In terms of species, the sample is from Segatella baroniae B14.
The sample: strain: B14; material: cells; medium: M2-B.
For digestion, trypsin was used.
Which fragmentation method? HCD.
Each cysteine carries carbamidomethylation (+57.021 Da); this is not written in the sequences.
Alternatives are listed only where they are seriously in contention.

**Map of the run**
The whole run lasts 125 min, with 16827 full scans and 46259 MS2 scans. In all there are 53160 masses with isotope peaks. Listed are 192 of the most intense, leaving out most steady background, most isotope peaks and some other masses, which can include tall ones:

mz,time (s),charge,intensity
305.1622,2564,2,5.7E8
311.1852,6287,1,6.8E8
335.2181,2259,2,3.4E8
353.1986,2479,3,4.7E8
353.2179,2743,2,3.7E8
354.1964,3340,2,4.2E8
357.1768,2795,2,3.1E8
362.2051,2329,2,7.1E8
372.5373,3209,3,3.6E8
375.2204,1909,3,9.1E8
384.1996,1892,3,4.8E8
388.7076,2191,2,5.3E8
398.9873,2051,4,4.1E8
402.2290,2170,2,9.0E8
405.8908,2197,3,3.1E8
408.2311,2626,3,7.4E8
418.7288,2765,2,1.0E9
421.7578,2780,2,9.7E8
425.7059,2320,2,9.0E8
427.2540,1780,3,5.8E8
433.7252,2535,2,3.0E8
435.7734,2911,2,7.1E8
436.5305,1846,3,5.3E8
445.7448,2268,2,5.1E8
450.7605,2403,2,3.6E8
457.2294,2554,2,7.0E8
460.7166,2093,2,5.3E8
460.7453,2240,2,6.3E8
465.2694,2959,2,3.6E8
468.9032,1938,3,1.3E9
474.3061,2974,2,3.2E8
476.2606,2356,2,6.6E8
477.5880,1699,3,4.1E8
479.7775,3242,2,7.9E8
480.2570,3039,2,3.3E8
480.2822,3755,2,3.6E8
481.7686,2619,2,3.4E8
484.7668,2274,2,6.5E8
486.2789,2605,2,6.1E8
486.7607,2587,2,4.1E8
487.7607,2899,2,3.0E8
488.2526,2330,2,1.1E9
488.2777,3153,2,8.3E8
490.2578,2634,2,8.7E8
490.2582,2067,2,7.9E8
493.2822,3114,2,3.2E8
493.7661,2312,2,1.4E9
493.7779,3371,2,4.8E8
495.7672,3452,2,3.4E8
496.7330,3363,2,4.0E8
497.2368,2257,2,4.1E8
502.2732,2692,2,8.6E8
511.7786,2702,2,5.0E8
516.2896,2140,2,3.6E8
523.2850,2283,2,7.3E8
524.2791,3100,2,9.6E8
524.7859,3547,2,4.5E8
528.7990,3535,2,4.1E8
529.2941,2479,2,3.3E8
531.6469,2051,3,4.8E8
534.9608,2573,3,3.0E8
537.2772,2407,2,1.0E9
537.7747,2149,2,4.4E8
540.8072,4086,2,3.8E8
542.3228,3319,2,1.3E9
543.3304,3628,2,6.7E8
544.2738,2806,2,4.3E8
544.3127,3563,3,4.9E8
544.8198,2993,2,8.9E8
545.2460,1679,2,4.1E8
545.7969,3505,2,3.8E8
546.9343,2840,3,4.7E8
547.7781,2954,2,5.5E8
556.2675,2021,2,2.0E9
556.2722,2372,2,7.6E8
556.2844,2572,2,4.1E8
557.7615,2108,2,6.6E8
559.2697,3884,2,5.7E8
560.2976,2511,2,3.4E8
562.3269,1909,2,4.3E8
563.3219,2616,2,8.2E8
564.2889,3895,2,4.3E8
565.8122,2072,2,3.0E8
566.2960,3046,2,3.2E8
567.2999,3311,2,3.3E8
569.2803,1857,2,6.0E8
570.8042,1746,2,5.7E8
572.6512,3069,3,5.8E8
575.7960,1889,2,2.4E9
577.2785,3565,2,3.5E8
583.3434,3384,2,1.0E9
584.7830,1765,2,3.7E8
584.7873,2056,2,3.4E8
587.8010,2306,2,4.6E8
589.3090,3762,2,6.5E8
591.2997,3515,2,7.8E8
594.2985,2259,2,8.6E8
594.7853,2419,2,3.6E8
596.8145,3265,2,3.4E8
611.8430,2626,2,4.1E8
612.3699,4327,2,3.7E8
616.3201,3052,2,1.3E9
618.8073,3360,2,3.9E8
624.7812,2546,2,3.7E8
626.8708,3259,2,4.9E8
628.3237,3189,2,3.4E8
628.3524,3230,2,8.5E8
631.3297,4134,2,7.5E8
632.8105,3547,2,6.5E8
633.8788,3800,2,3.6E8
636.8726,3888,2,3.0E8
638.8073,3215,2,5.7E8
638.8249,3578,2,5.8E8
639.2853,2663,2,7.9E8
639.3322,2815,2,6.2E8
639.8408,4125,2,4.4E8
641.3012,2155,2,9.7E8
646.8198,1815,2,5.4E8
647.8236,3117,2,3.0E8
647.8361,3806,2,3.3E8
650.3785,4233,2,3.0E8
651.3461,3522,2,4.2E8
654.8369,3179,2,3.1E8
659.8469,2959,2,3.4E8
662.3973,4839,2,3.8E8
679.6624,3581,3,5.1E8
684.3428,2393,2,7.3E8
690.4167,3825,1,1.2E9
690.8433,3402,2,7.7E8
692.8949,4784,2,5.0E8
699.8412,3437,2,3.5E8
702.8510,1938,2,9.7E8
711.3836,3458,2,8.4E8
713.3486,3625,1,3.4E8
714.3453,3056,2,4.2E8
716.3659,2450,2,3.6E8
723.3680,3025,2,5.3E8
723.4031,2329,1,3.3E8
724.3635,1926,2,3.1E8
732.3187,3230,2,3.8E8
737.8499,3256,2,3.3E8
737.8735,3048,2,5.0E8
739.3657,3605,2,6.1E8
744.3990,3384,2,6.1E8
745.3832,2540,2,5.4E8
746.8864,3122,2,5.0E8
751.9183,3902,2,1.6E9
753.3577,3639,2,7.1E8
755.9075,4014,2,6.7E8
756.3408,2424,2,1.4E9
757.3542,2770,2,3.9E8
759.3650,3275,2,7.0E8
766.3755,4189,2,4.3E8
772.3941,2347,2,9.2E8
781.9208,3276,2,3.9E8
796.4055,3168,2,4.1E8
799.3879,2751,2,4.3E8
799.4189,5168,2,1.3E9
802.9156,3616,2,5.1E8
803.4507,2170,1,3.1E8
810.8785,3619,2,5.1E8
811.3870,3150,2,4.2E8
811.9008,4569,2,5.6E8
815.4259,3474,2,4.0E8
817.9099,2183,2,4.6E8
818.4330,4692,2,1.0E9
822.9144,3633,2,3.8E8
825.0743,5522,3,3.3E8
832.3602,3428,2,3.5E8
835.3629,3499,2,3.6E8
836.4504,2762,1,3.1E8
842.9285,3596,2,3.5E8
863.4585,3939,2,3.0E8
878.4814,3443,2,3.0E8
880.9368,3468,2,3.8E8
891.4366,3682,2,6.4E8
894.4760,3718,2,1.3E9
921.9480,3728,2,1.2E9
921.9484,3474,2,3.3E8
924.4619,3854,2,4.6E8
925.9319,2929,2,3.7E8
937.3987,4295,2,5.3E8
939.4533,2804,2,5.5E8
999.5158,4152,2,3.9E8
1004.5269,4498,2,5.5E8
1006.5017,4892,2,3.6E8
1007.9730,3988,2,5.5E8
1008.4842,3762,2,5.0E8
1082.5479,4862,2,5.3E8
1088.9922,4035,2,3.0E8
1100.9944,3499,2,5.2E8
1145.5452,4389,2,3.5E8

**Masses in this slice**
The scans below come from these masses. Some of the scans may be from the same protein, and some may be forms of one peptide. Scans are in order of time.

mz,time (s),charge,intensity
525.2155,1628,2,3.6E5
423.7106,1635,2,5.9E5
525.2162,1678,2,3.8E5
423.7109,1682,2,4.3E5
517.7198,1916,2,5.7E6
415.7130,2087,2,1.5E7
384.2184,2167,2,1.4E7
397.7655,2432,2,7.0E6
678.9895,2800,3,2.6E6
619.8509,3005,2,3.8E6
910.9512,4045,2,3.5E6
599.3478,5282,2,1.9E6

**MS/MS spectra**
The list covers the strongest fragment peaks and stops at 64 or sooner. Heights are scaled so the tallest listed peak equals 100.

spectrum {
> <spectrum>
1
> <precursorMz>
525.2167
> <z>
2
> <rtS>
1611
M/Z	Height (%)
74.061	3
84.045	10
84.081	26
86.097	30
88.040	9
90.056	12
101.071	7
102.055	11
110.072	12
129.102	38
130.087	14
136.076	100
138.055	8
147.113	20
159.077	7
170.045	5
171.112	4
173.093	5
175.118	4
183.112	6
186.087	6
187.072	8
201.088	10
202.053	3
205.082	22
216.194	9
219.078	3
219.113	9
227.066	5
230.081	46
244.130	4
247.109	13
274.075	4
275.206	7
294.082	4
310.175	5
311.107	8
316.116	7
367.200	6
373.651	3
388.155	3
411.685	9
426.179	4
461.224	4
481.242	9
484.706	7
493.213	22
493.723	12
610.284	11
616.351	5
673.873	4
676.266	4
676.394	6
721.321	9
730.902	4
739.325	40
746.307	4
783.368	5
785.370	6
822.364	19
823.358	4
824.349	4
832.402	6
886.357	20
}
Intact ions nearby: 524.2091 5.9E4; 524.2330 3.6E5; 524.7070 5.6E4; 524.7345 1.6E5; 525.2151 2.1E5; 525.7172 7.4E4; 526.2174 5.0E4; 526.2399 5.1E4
Interpretation: YM[+15.9949]EENGYK - very high, 99%
Fragment annotation: 147.113 = y1; 310.175 = y2; 367.200 = y3; 481.242 = y4; 610.284 = y5; 739.325 = y6; 886.357 = y7; 311.107 = b2; 129.102 = y1-H2O; 130.087 = y1-NH3; 721.321 = y6-H2O; 822.364 = y7-CH4SO; 247.109 = b2-CH4SO; 84.045 = imm. E-H2O; 84.081 = imm. K-NH3; 102.055 = imm. E; 136.076 = imm. Y

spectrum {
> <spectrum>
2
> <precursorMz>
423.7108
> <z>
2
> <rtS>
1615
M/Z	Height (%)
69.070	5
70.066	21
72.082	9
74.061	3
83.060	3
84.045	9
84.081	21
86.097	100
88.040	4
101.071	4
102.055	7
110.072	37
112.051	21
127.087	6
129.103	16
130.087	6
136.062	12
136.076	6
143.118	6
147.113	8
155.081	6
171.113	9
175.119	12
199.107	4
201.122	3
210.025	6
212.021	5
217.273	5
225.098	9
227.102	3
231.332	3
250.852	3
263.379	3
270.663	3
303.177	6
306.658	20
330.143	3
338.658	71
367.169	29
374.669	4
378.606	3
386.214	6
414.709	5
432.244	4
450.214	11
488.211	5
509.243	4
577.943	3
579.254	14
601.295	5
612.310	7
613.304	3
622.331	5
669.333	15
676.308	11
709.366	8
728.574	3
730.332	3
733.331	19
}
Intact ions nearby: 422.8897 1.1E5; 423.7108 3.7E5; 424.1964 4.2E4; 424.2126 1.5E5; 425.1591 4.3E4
Interpretation: IGPEM[+15.9949]QR - very high, 99%
Fragment annotation: 175.119 = y1; 303.177 = y2; 450.214 = y3; 579.254 = y4; 676.308 = y5; 338.658 = y5^2; 733.331 = y6; 367.169 = y6^2; 171.113 = b2; 386.214 = y3-CH4SO; 612.310 = y5-CH4SO; 306.658 = y5-CH4SO^2; 330.143 = y5-NH3^2; 669.333 = y6-CH4SO; 143.118 = a2; 414.709 = prec-H2O^2; 127.087 = internal GP-CO; 155.081 = internal GP; 199.107 = internal PE-CO; 227.102 = internal PE; 70.066 = imm. P; 84.045 = imm. E-H2O; 86.097 = imm. L/I; 101.071 = imm. Q; 102.055 = imm. E

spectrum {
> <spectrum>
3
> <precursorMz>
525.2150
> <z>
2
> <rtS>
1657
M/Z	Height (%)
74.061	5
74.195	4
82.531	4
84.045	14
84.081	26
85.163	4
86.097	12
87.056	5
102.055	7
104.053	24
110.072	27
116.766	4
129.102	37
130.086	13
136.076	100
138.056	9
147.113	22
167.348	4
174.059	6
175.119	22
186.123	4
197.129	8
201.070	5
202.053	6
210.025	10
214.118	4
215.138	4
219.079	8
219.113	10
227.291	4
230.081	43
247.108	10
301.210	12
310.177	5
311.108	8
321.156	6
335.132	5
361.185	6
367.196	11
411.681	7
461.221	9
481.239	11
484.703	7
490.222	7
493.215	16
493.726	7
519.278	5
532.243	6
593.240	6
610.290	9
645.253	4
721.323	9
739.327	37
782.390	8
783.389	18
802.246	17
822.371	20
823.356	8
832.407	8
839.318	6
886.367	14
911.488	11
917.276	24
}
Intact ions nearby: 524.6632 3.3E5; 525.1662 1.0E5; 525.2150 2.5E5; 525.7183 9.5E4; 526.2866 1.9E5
The same precursor as scan 1. Shared peaks include scan 1's b2, y1, y2, y3, y4, y5, y6 and y7.
Interpretation: YM[+15.9949]EENGYK - very high, 99%
Fragment annotation: 147.113 = y1; 310.177 = y2; 367.196 = y3; 481.239 = y4; 610.290 = y5; 739.327 = y6; 886.367 = y7; 311.108 = b2; 129.102 = y1-H2O; 130.086 = y1-NH3; 721.323 = y6-H2O; 247.108 = b2-CH4SO; 839.318 = b7-CH4SO; 493.215 = prec-CH4SO^2; 84.045 = imm. E-H2O; 84.081 = imm. K-NH3; 87.056 = imm. N; 102.055 = imm. E; 104.053 = imm. M; 136.076 = imm. Y

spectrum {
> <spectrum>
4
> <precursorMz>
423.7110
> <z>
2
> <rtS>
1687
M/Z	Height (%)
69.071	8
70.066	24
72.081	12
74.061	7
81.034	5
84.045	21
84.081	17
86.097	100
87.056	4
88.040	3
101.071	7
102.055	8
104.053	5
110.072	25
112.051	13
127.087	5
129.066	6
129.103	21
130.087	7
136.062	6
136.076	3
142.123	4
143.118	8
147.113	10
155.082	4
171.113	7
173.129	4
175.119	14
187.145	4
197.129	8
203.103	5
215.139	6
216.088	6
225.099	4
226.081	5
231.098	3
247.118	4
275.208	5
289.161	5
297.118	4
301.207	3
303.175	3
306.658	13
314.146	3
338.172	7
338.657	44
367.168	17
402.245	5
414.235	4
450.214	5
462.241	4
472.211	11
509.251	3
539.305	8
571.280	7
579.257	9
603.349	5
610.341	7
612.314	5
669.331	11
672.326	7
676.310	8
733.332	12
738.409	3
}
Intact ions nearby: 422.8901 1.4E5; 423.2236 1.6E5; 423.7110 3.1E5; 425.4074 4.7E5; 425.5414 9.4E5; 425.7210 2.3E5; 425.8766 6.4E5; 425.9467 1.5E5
The same precursor as scan 2. Shared peaks include that scan's y1, y2, y3, y4, y5, y5^2, y6 and y6^2.
Interpretation: IGPEM[+15.9949]QR - very high, 99%
Fragment annotation: 175.119 = y1; 303.175 = y2; 450.214 = y3; 579.257 = y4; 676.310 = y5; 338.657 = y5^2; 733.332 = y6; 367.168 = y6^2; 171.113 = b2; 612.314 = y5-CH4SO; 306.658 = y5-CH4SO^2; 669.331 = y6-CH4SO; 143.118 = a2; 127.087 = internal GP-CO; 155.082 = internal GP; 70.066 = imm. P; 84.045 = imm. E-H2O; 86.097 = imm. L/I; 101.071 = imm. Q; 102.055 = imm. E; 104.053 = imm. M

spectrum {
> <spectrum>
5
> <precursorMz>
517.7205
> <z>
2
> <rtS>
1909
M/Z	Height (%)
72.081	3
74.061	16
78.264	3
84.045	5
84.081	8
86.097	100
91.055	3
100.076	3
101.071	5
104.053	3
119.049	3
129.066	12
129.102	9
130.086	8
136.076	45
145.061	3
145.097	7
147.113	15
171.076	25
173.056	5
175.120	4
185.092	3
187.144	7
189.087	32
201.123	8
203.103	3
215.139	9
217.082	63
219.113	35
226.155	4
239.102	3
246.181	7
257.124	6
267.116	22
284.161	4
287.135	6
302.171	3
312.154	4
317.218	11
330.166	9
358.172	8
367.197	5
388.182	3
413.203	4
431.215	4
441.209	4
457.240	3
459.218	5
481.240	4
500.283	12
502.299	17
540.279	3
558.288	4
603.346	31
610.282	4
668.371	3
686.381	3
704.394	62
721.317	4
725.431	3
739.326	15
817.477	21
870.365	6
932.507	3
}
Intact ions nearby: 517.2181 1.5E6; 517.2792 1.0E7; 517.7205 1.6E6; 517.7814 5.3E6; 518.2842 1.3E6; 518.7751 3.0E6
Interpretation: YMEENGYK as its M+1 isotope - very high, 98%
Fragment annotation: 147.113 = y1; 367.197 = y3; 481.240 = y4; 610.282 = y5; 739.326 = y6; 870.365 = y7; 129.102 = y1-H2O; 130.086 = y1-NH3; 721.317 = y6-H2O; 267.116 = a2; 84.045 = imm. E-H2O; 84.081 = imm. K-NH3; 104.053 = imm. M; 136.076 = imm. Y

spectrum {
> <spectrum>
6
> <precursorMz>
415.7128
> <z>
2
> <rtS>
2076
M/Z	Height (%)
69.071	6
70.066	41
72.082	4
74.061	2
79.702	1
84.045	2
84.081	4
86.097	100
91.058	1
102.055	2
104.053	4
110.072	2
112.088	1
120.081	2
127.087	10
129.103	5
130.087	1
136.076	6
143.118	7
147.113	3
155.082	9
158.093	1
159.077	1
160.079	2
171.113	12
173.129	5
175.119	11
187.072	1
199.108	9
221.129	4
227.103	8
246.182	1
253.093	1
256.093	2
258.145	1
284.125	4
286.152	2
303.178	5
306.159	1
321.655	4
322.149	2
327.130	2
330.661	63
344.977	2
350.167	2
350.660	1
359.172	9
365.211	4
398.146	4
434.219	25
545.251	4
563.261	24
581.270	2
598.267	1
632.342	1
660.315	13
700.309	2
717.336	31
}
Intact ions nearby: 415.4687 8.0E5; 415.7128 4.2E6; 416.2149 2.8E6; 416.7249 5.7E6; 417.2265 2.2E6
Relative to scan 2, the neutral mass is about 16.00 Da lighter. Shared peaks include that scan's b2, y1 and y2. Shifted by that mass, divided by the ion's charge: scan 2's y3 to 434.219, y4 to 563.261, y5 to 660.315, y5^2 to 330.661, y6 to 717.336.
Interpretation: IGPEMQR - very high, 99%
Fragment annotation: 175.119 = y1; 303.178 = y2; 434.219 = y3; 563.261 = y4; 660.315 = y5; 330.661 = y5^2; 717.336 = y6; 359.172 = y6^2; 171.113 = b2; 158.093 = y1-NH3; 286.152 = y2-NH3; 545.251 = y4-H2O; 321.655 = y5-H2O^2; 322.149 = y5-NH3^2; 700.309 = y6-NH3; 350.167 = y6-H2O^2; 350.660 = y6-NH3^2; 143.118 = a2; 127.087 = internal GP-CO; 155.082 = internal GP; 199.108 = internal PE-CO; 227.103 = internal PE; 284.125 = internal GPE; 70.066 = imm. P; 84.045 = imm. E-H2O; 86.097 = imm. L/I; 102.055 = imm. E; 104.053 = imm. M; 112.088 = imm. R-NH3

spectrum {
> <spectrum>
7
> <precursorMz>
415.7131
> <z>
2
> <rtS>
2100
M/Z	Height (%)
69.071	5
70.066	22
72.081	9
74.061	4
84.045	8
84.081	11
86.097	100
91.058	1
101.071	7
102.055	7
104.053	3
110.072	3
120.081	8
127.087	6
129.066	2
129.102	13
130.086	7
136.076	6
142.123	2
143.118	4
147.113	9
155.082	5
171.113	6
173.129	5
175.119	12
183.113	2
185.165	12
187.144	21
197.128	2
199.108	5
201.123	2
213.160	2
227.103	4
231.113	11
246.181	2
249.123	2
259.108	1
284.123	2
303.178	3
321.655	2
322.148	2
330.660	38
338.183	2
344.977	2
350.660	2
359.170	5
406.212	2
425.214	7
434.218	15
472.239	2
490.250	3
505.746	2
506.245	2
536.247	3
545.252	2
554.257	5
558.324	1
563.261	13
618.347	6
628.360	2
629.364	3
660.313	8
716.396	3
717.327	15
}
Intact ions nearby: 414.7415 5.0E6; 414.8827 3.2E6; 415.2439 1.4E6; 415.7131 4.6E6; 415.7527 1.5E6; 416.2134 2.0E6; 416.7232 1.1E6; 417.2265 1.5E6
The same precursor as scan 6 and at about the same time. Recurring here: that scan's b2, y1, y2, y3, y4, y5, y5^2 and y6^2.
Interpretation: IGPEMQR - very high, 99%
Fragment annotation: 175.119 = y1; 303.178 = y2; 434.218 = y3; 563.261 = y4; 660.313 = y5; 330.660 = y5^2; 359.170 = y6^2; 171.113 = b2; 545.252 = y4-H2O; 321.655 = y5-H2O^2; 322.148 = y5-NH3^2; 350.660 = y6-NH3^2; 143.118 = a2; 127.087 = internal GP-CO; 155.082 = internal GP; 199.108 = internal PE-CO; 227.103 = internal PE; 284.123 = internal GPE; 70.066 = imm. P; 84.045 = imm. E-H2O; 86.097 = imm. L/I; 101.071 = imm. Q; 102.055 = imm. E; 104.053 = imm. M

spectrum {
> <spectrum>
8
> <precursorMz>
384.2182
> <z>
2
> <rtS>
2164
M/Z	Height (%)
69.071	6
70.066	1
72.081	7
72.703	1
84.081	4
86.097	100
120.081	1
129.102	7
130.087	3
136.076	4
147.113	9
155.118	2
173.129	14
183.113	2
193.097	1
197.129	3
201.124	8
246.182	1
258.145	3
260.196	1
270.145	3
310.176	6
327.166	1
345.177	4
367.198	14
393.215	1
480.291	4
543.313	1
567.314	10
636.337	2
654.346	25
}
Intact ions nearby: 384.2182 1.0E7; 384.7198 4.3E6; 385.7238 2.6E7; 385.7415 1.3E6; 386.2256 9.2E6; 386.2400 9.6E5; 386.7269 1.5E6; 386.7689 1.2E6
Interpretation: TVGVTYK - very low, 15% / TGVVTYK - very low, 10%
Fragment annotation, taking the likeliest candidate: 147.113 = y1; 310.176 = y2; 567.314 = y5; 201.124 = b2; 258.145 = b3; 129.102 = y1-H2O; 130.087 = y1-NH3; 393.215 = y3-H2O; 183.113 = b2-H2O; 173.129 = a2; 72.081 = imm. V; 84.081 = imm. K-NH3; 136.076 = imm. Y

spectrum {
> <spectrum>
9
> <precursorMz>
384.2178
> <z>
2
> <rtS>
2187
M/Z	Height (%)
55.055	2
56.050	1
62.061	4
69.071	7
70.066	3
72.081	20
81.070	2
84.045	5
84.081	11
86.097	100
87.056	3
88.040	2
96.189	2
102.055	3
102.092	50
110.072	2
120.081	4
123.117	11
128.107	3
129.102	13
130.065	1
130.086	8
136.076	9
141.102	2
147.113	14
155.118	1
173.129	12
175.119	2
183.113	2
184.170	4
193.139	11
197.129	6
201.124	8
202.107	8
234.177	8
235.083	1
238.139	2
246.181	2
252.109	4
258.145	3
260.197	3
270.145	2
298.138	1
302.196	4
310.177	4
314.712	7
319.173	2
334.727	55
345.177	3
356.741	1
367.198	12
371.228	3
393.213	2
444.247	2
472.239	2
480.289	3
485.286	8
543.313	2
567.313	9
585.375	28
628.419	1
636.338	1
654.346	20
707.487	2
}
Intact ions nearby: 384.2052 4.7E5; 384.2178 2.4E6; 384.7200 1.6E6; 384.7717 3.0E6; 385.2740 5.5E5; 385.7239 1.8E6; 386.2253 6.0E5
Interpretation: unassigned

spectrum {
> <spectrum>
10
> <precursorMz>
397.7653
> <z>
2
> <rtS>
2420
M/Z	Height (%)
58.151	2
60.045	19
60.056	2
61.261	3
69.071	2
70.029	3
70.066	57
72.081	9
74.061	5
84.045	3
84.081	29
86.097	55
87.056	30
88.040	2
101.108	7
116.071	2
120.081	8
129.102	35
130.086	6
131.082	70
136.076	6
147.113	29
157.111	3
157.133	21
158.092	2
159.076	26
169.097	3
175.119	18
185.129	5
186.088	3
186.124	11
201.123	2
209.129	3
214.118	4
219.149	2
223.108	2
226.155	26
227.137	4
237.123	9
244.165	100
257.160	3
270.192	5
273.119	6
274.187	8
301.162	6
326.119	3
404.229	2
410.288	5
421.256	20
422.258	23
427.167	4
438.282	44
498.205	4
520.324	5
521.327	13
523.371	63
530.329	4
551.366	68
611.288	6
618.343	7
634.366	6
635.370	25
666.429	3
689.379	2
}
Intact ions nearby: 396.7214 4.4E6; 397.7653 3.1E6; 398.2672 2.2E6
Interpretation: RLPAIPK - high, 95%
Fragment annotation: 147.113 = y1; 244.165 = y2; 270.192 = b2; 438.282 = b4; 551.366 = b5; 129.102 = y1-H2O; 130.086 = y1-NH3; 226.155 = y2-H2O; 227.137 = y2-NH3; 421.256 = b4-NH3; 410.288 = a4; 523.371 = a5; 157.133 = internal AI-CO; 169.097 = internal PA; 185.129 = internal AI; 70.066 = imm. P; 84.081 = imm. K-NH3; 86.097 = imm. L/I; 101.108 = imm. K

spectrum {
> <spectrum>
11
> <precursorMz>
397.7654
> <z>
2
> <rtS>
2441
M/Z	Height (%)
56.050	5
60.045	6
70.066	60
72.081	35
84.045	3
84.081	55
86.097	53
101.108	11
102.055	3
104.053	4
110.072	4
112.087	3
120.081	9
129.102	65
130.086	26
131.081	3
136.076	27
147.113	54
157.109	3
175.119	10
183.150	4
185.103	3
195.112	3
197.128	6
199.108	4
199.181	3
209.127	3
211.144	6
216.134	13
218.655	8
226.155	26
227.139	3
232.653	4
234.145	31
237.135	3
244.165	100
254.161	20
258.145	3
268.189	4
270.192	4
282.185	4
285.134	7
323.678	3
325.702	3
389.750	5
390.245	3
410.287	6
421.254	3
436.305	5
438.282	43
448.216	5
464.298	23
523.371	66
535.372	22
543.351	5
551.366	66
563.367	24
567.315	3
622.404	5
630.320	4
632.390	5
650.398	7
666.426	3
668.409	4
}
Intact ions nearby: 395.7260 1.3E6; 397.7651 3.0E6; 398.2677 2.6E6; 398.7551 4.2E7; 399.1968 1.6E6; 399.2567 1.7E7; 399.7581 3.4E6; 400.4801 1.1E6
The same precursor as scan 10 and at about the same time. The peaks in common include that scan's b2, b4, b5, y1 and y2.
Interpretation: RLPAIPK - high, 95%
Fragment annotation: 147.113 = y1; 244.165 = y2; 270.192 = b2; 438.282 = b4; 551.366 = b5; 129.102 = y1-H2O; 130.086 = y1-NH3; 226.155 = y2-H2O; 227.139 = y2-NH3; 421.254 = b4-NH3; 410.287 = a4; 523.371 = a5; 183.150 = internal LP-CO; 211.144 = internal LP; 70.066 = imm. P; 84.081 = imm. K-NH3; 86.097 = imm. L/I; 101.108 = imm. K; 112.087 = imm. R-NH3

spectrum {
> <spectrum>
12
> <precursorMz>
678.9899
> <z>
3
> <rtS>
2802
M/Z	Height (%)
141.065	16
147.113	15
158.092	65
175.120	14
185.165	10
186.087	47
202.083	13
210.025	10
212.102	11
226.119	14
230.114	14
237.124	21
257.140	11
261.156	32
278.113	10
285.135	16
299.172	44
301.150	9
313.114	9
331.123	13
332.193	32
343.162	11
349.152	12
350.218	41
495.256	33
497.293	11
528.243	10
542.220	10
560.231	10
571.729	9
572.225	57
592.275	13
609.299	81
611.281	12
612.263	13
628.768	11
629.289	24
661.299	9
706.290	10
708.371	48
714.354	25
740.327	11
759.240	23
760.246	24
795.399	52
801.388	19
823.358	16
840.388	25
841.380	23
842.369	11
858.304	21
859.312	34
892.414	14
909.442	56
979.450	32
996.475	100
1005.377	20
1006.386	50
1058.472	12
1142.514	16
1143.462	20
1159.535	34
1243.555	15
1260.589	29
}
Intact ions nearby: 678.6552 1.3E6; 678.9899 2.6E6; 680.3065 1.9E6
Interpretation: unidentified

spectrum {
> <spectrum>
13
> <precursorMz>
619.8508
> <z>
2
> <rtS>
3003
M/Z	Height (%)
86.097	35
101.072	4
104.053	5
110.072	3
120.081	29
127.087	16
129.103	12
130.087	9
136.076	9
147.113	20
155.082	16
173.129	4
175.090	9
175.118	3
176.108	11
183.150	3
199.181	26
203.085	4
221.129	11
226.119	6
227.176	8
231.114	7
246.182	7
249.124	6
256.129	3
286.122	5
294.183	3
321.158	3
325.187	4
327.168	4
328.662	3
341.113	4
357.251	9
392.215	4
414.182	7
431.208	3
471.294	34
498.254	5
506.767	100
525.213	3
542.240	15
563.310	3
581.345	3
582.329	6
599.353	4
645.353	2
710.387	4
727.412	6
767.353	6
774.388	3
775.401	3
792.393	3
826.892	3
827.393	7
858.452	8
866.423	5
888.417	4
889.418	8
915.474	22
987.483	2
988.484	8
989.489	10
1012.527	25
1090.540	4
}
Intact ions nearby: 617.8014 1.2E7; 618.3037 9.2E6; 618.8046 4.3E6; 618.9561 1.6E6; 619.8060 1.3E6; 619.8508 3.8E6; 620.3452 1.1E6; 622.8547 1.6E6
Interpretation: ILPGMQQPQVK - very high, 99%
Fragment annotation: 147.113 = y1; 246.182 = y2; 471.294 = y4; 599.353 = y5; 727.412 = y6; 858.452 = y7; 915.474 = y8; 1012.527 = y9; 506.767 = y9^2; 563.310 = y10^2; 227.176 = b2; 129.103 = y1-H2O; 130.087 = y1-NH3; 582.329 = y5-NH3; 710.387 = y6-NH3; 498.254 = y9-NH3^2; 199.181 = a2; 127.087 = internal PG-CO; 155.082 = internal PG; 226.119 = internal QP; 286.122 = internal PGM; 325.187 = internal PQV; 414.182 = internal PGMQ; 542.240 = internal PGMQQ; 86.097 = imm. L/I; 101.072 = imm. Q; 104.053 = imm. M

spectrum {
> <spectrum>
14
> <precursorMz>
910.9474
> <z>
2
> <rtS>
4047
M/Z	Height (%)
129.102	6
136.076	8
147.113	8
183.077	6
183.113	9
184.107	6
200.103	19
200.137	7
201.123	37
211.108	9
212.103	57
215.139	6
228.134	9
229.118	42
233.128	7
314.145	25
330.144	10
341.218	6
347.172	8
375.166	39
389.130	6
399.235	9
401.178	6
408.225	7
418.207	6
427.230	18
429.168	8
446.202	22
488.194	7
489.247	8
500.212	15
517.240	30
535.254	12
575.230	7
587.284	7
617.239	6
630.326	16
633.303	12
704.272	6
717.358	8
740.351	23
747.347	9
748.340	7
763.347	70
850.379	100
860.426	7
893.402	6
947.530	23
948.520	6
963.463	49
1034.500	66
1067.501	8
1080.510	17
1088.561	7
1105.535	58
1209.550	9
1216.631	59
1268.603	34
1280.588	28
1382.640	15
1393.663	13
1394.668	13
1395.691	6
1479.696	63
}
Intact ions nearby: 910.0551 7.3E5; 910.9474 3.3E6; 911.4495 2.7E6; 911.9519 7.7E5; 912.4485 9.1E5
Interpretation: EVIPNYAAISPMCVEK - very high, 99%
Fragment annotation: 147.113 = y1; 535.254 = y4; 763.347 = y6; 850.379 = y7; 963.463 = y8; 1034.500 = y9; 1105.535 = y10; 1268.603 = y11; 1382.640 = y12; 1479.696 = y13; 740.351 = y13^2; 229.118 = b2; 129.102 = y1-H2O; 517.240 = y4-H2O; 211.108 = b2-H2O; 201.123 = a2; 184.107 = internal PN-CO; 212.103 = internal PN; 375.166 = internal PNY; 389.130 = internal PMC; 446.202 = internal PNYA; 617.239 = internal PMCVE; 630.326 = internal PNYAAI; 136.076 = imm. Y
Likely also present: AQNLIAEGYINGQDWK (2+), giving 200.103 = b2; 314.145 = b3; 427.230 = b4; 633.303 = y5; 747.347 = y6; 860.426 = y7; 1080.510 = y9; 1209.550 = y10; 1280.588 = y11

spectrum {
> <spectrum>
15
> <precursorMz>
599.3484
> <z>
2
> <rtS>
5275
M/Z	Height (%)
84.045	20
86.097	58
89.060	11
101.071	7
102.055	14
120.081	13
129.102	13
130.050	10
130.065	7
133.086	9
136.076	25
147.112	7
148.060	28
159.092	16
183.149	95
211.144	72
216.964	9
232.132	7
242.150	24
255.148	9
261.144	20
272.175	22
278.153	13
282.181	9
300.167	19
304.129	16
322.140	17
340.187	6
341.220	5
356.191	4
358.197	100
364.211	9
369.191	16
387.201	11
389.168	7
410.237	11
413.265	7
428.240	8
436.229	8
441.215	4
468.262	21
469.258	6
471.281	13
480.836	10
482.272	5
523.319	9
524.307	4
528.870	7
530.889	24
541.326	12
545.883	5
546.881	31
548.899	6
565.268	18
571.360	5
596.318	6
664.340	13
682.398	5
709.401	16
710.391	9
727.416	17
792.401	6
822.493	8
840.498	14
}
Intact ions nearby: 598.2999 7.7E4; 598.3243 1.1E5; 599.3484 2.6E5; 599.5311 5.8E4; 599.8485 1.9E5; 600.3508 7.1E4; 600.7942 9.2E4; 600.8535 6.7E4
Interpretation: WLSVIQIPIE - very high, 99%
Fragment annotation: 148.060 = y1; 261.144 = y2; 358.197 = y3; 471.281 = y4; 300.167 = b2; 387.201 = b3; 727.416 = b6; 840.498 = b7; 130.050 = y1-H2O; 340.187 = y3-H2O; 369.191 = b3-H2O; 468.262 = b4-H2O; 709.401 = b6-H2O; 710.391 = b6-NH3; 822.493 = b7-H2O; 272.175 = a2; 341.220 = internal VIQ; 84.045 = imm. E-H2O; 86.097 = imm. L/I; 101.071 = imm. Q; 102.055 = imm. E; 159.092 = imm. W

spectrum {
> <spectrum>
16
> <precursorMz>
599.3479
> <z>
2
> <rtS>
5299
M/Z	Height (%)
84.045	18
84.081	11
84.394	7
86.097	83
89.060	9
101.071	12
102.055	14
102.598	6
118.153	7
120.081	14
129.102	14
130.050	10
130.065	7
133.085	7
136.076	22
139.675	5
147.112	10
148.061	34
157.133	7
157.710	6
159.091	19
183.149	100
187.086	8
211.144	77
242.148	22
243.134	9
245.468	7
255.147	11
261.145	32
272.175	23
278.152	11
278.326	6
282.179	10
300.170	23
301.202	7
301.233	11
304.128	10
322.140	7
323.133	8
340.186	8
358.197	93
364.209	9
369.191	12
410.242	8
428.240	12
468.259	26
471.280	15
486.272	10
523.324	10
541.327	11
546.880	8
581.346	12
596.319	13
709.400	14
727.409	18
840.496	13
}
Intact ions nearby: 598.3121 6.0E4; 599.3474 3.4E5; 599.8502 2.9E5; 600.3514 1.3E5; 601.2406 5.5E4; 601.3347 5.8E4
Same precursor as scan 15 and at about the same time. Recurring here: scan 15's b2, b6, b7, y1, y2, y3 and y4.
Interpretation: WLSVIQIPIE - very high, 99%
Fragment annotation: 148.061 = y1; 261.145 = y2; 358.197 = y3; 471.280 = y4; 300.170 = b2; 486.272 = b4; 727.409 = b6; 840.496 = b7; 130.050 = y1-H2O; 243.134 = y2-H2O; 340.186 = y3-H2O; 369.191 = b3-H2O; 468.259 = b4-H2O; 581.346 = b5-H2O; 709.400 = b6-H2O; 272.175 = a2; 183.149 = internal IP-CO; 211.144 = internal IP; 242.148 = internal IQ; 84.045 = imm. E-H2O; 86.097 = imm. L/I; 101.071 = imm. Q; 102.055 = imm. E; 159.091 = imm. W

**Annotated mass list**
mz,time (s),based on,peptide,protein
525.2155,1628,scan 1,YM[+15.9949]EENGYK,"Transcriptional regulator, MerR family (D8DV86)"
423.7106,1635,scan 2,IGPEM[+15.9949]QR,"Transcriptional regulator, MerR family (D8DV86)"
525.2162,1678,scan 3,YM[+15.9949]EENGYK,"Transcriptional regulator, MerR family (D8DV86)"
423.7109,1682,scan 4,IGPEM[+15.9949]QR,"Transcriptional regulator, MerR family (D8DV86)"
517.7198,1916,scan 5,YMEENGYK as its M+1 isotope,"Transcriptional regulator, MerR family (D8DV86)"
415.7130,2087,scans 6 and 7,IGPEMQR,"Transcriptional regulator, MerR family (D8DV86)"
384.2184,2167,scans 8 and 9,TVGVTYK (only a guess),-
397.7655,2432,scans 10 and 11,RLPAIPK,"Transcriptional regulator, MerR family (D8DV86)"
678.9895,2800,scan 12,unlabelled,-
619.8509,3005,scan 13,ILPGMQQPQVK,Uncharacterized protein (D8E066)
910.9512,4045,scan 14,EVIPNYAAISPMCVEK,"Transcriptional regulator, MerR family (D8DV86)"
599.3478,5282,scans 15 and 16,WLSVIQIPIE,"Transcriptional regulator, MerR family (D8DV86)"

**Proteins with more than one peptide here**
- Scans 1, 2, 3, 4, 5, 6, 7, 10, 11, 14, 15 and 16: 5 peptides of Transcriptional regulator, MerR family (PBR_1702, D8DV86, Segatella baroniae). These scans cover residues 138-160, 207-213, 236-243 and 265-274 of its 274 residues.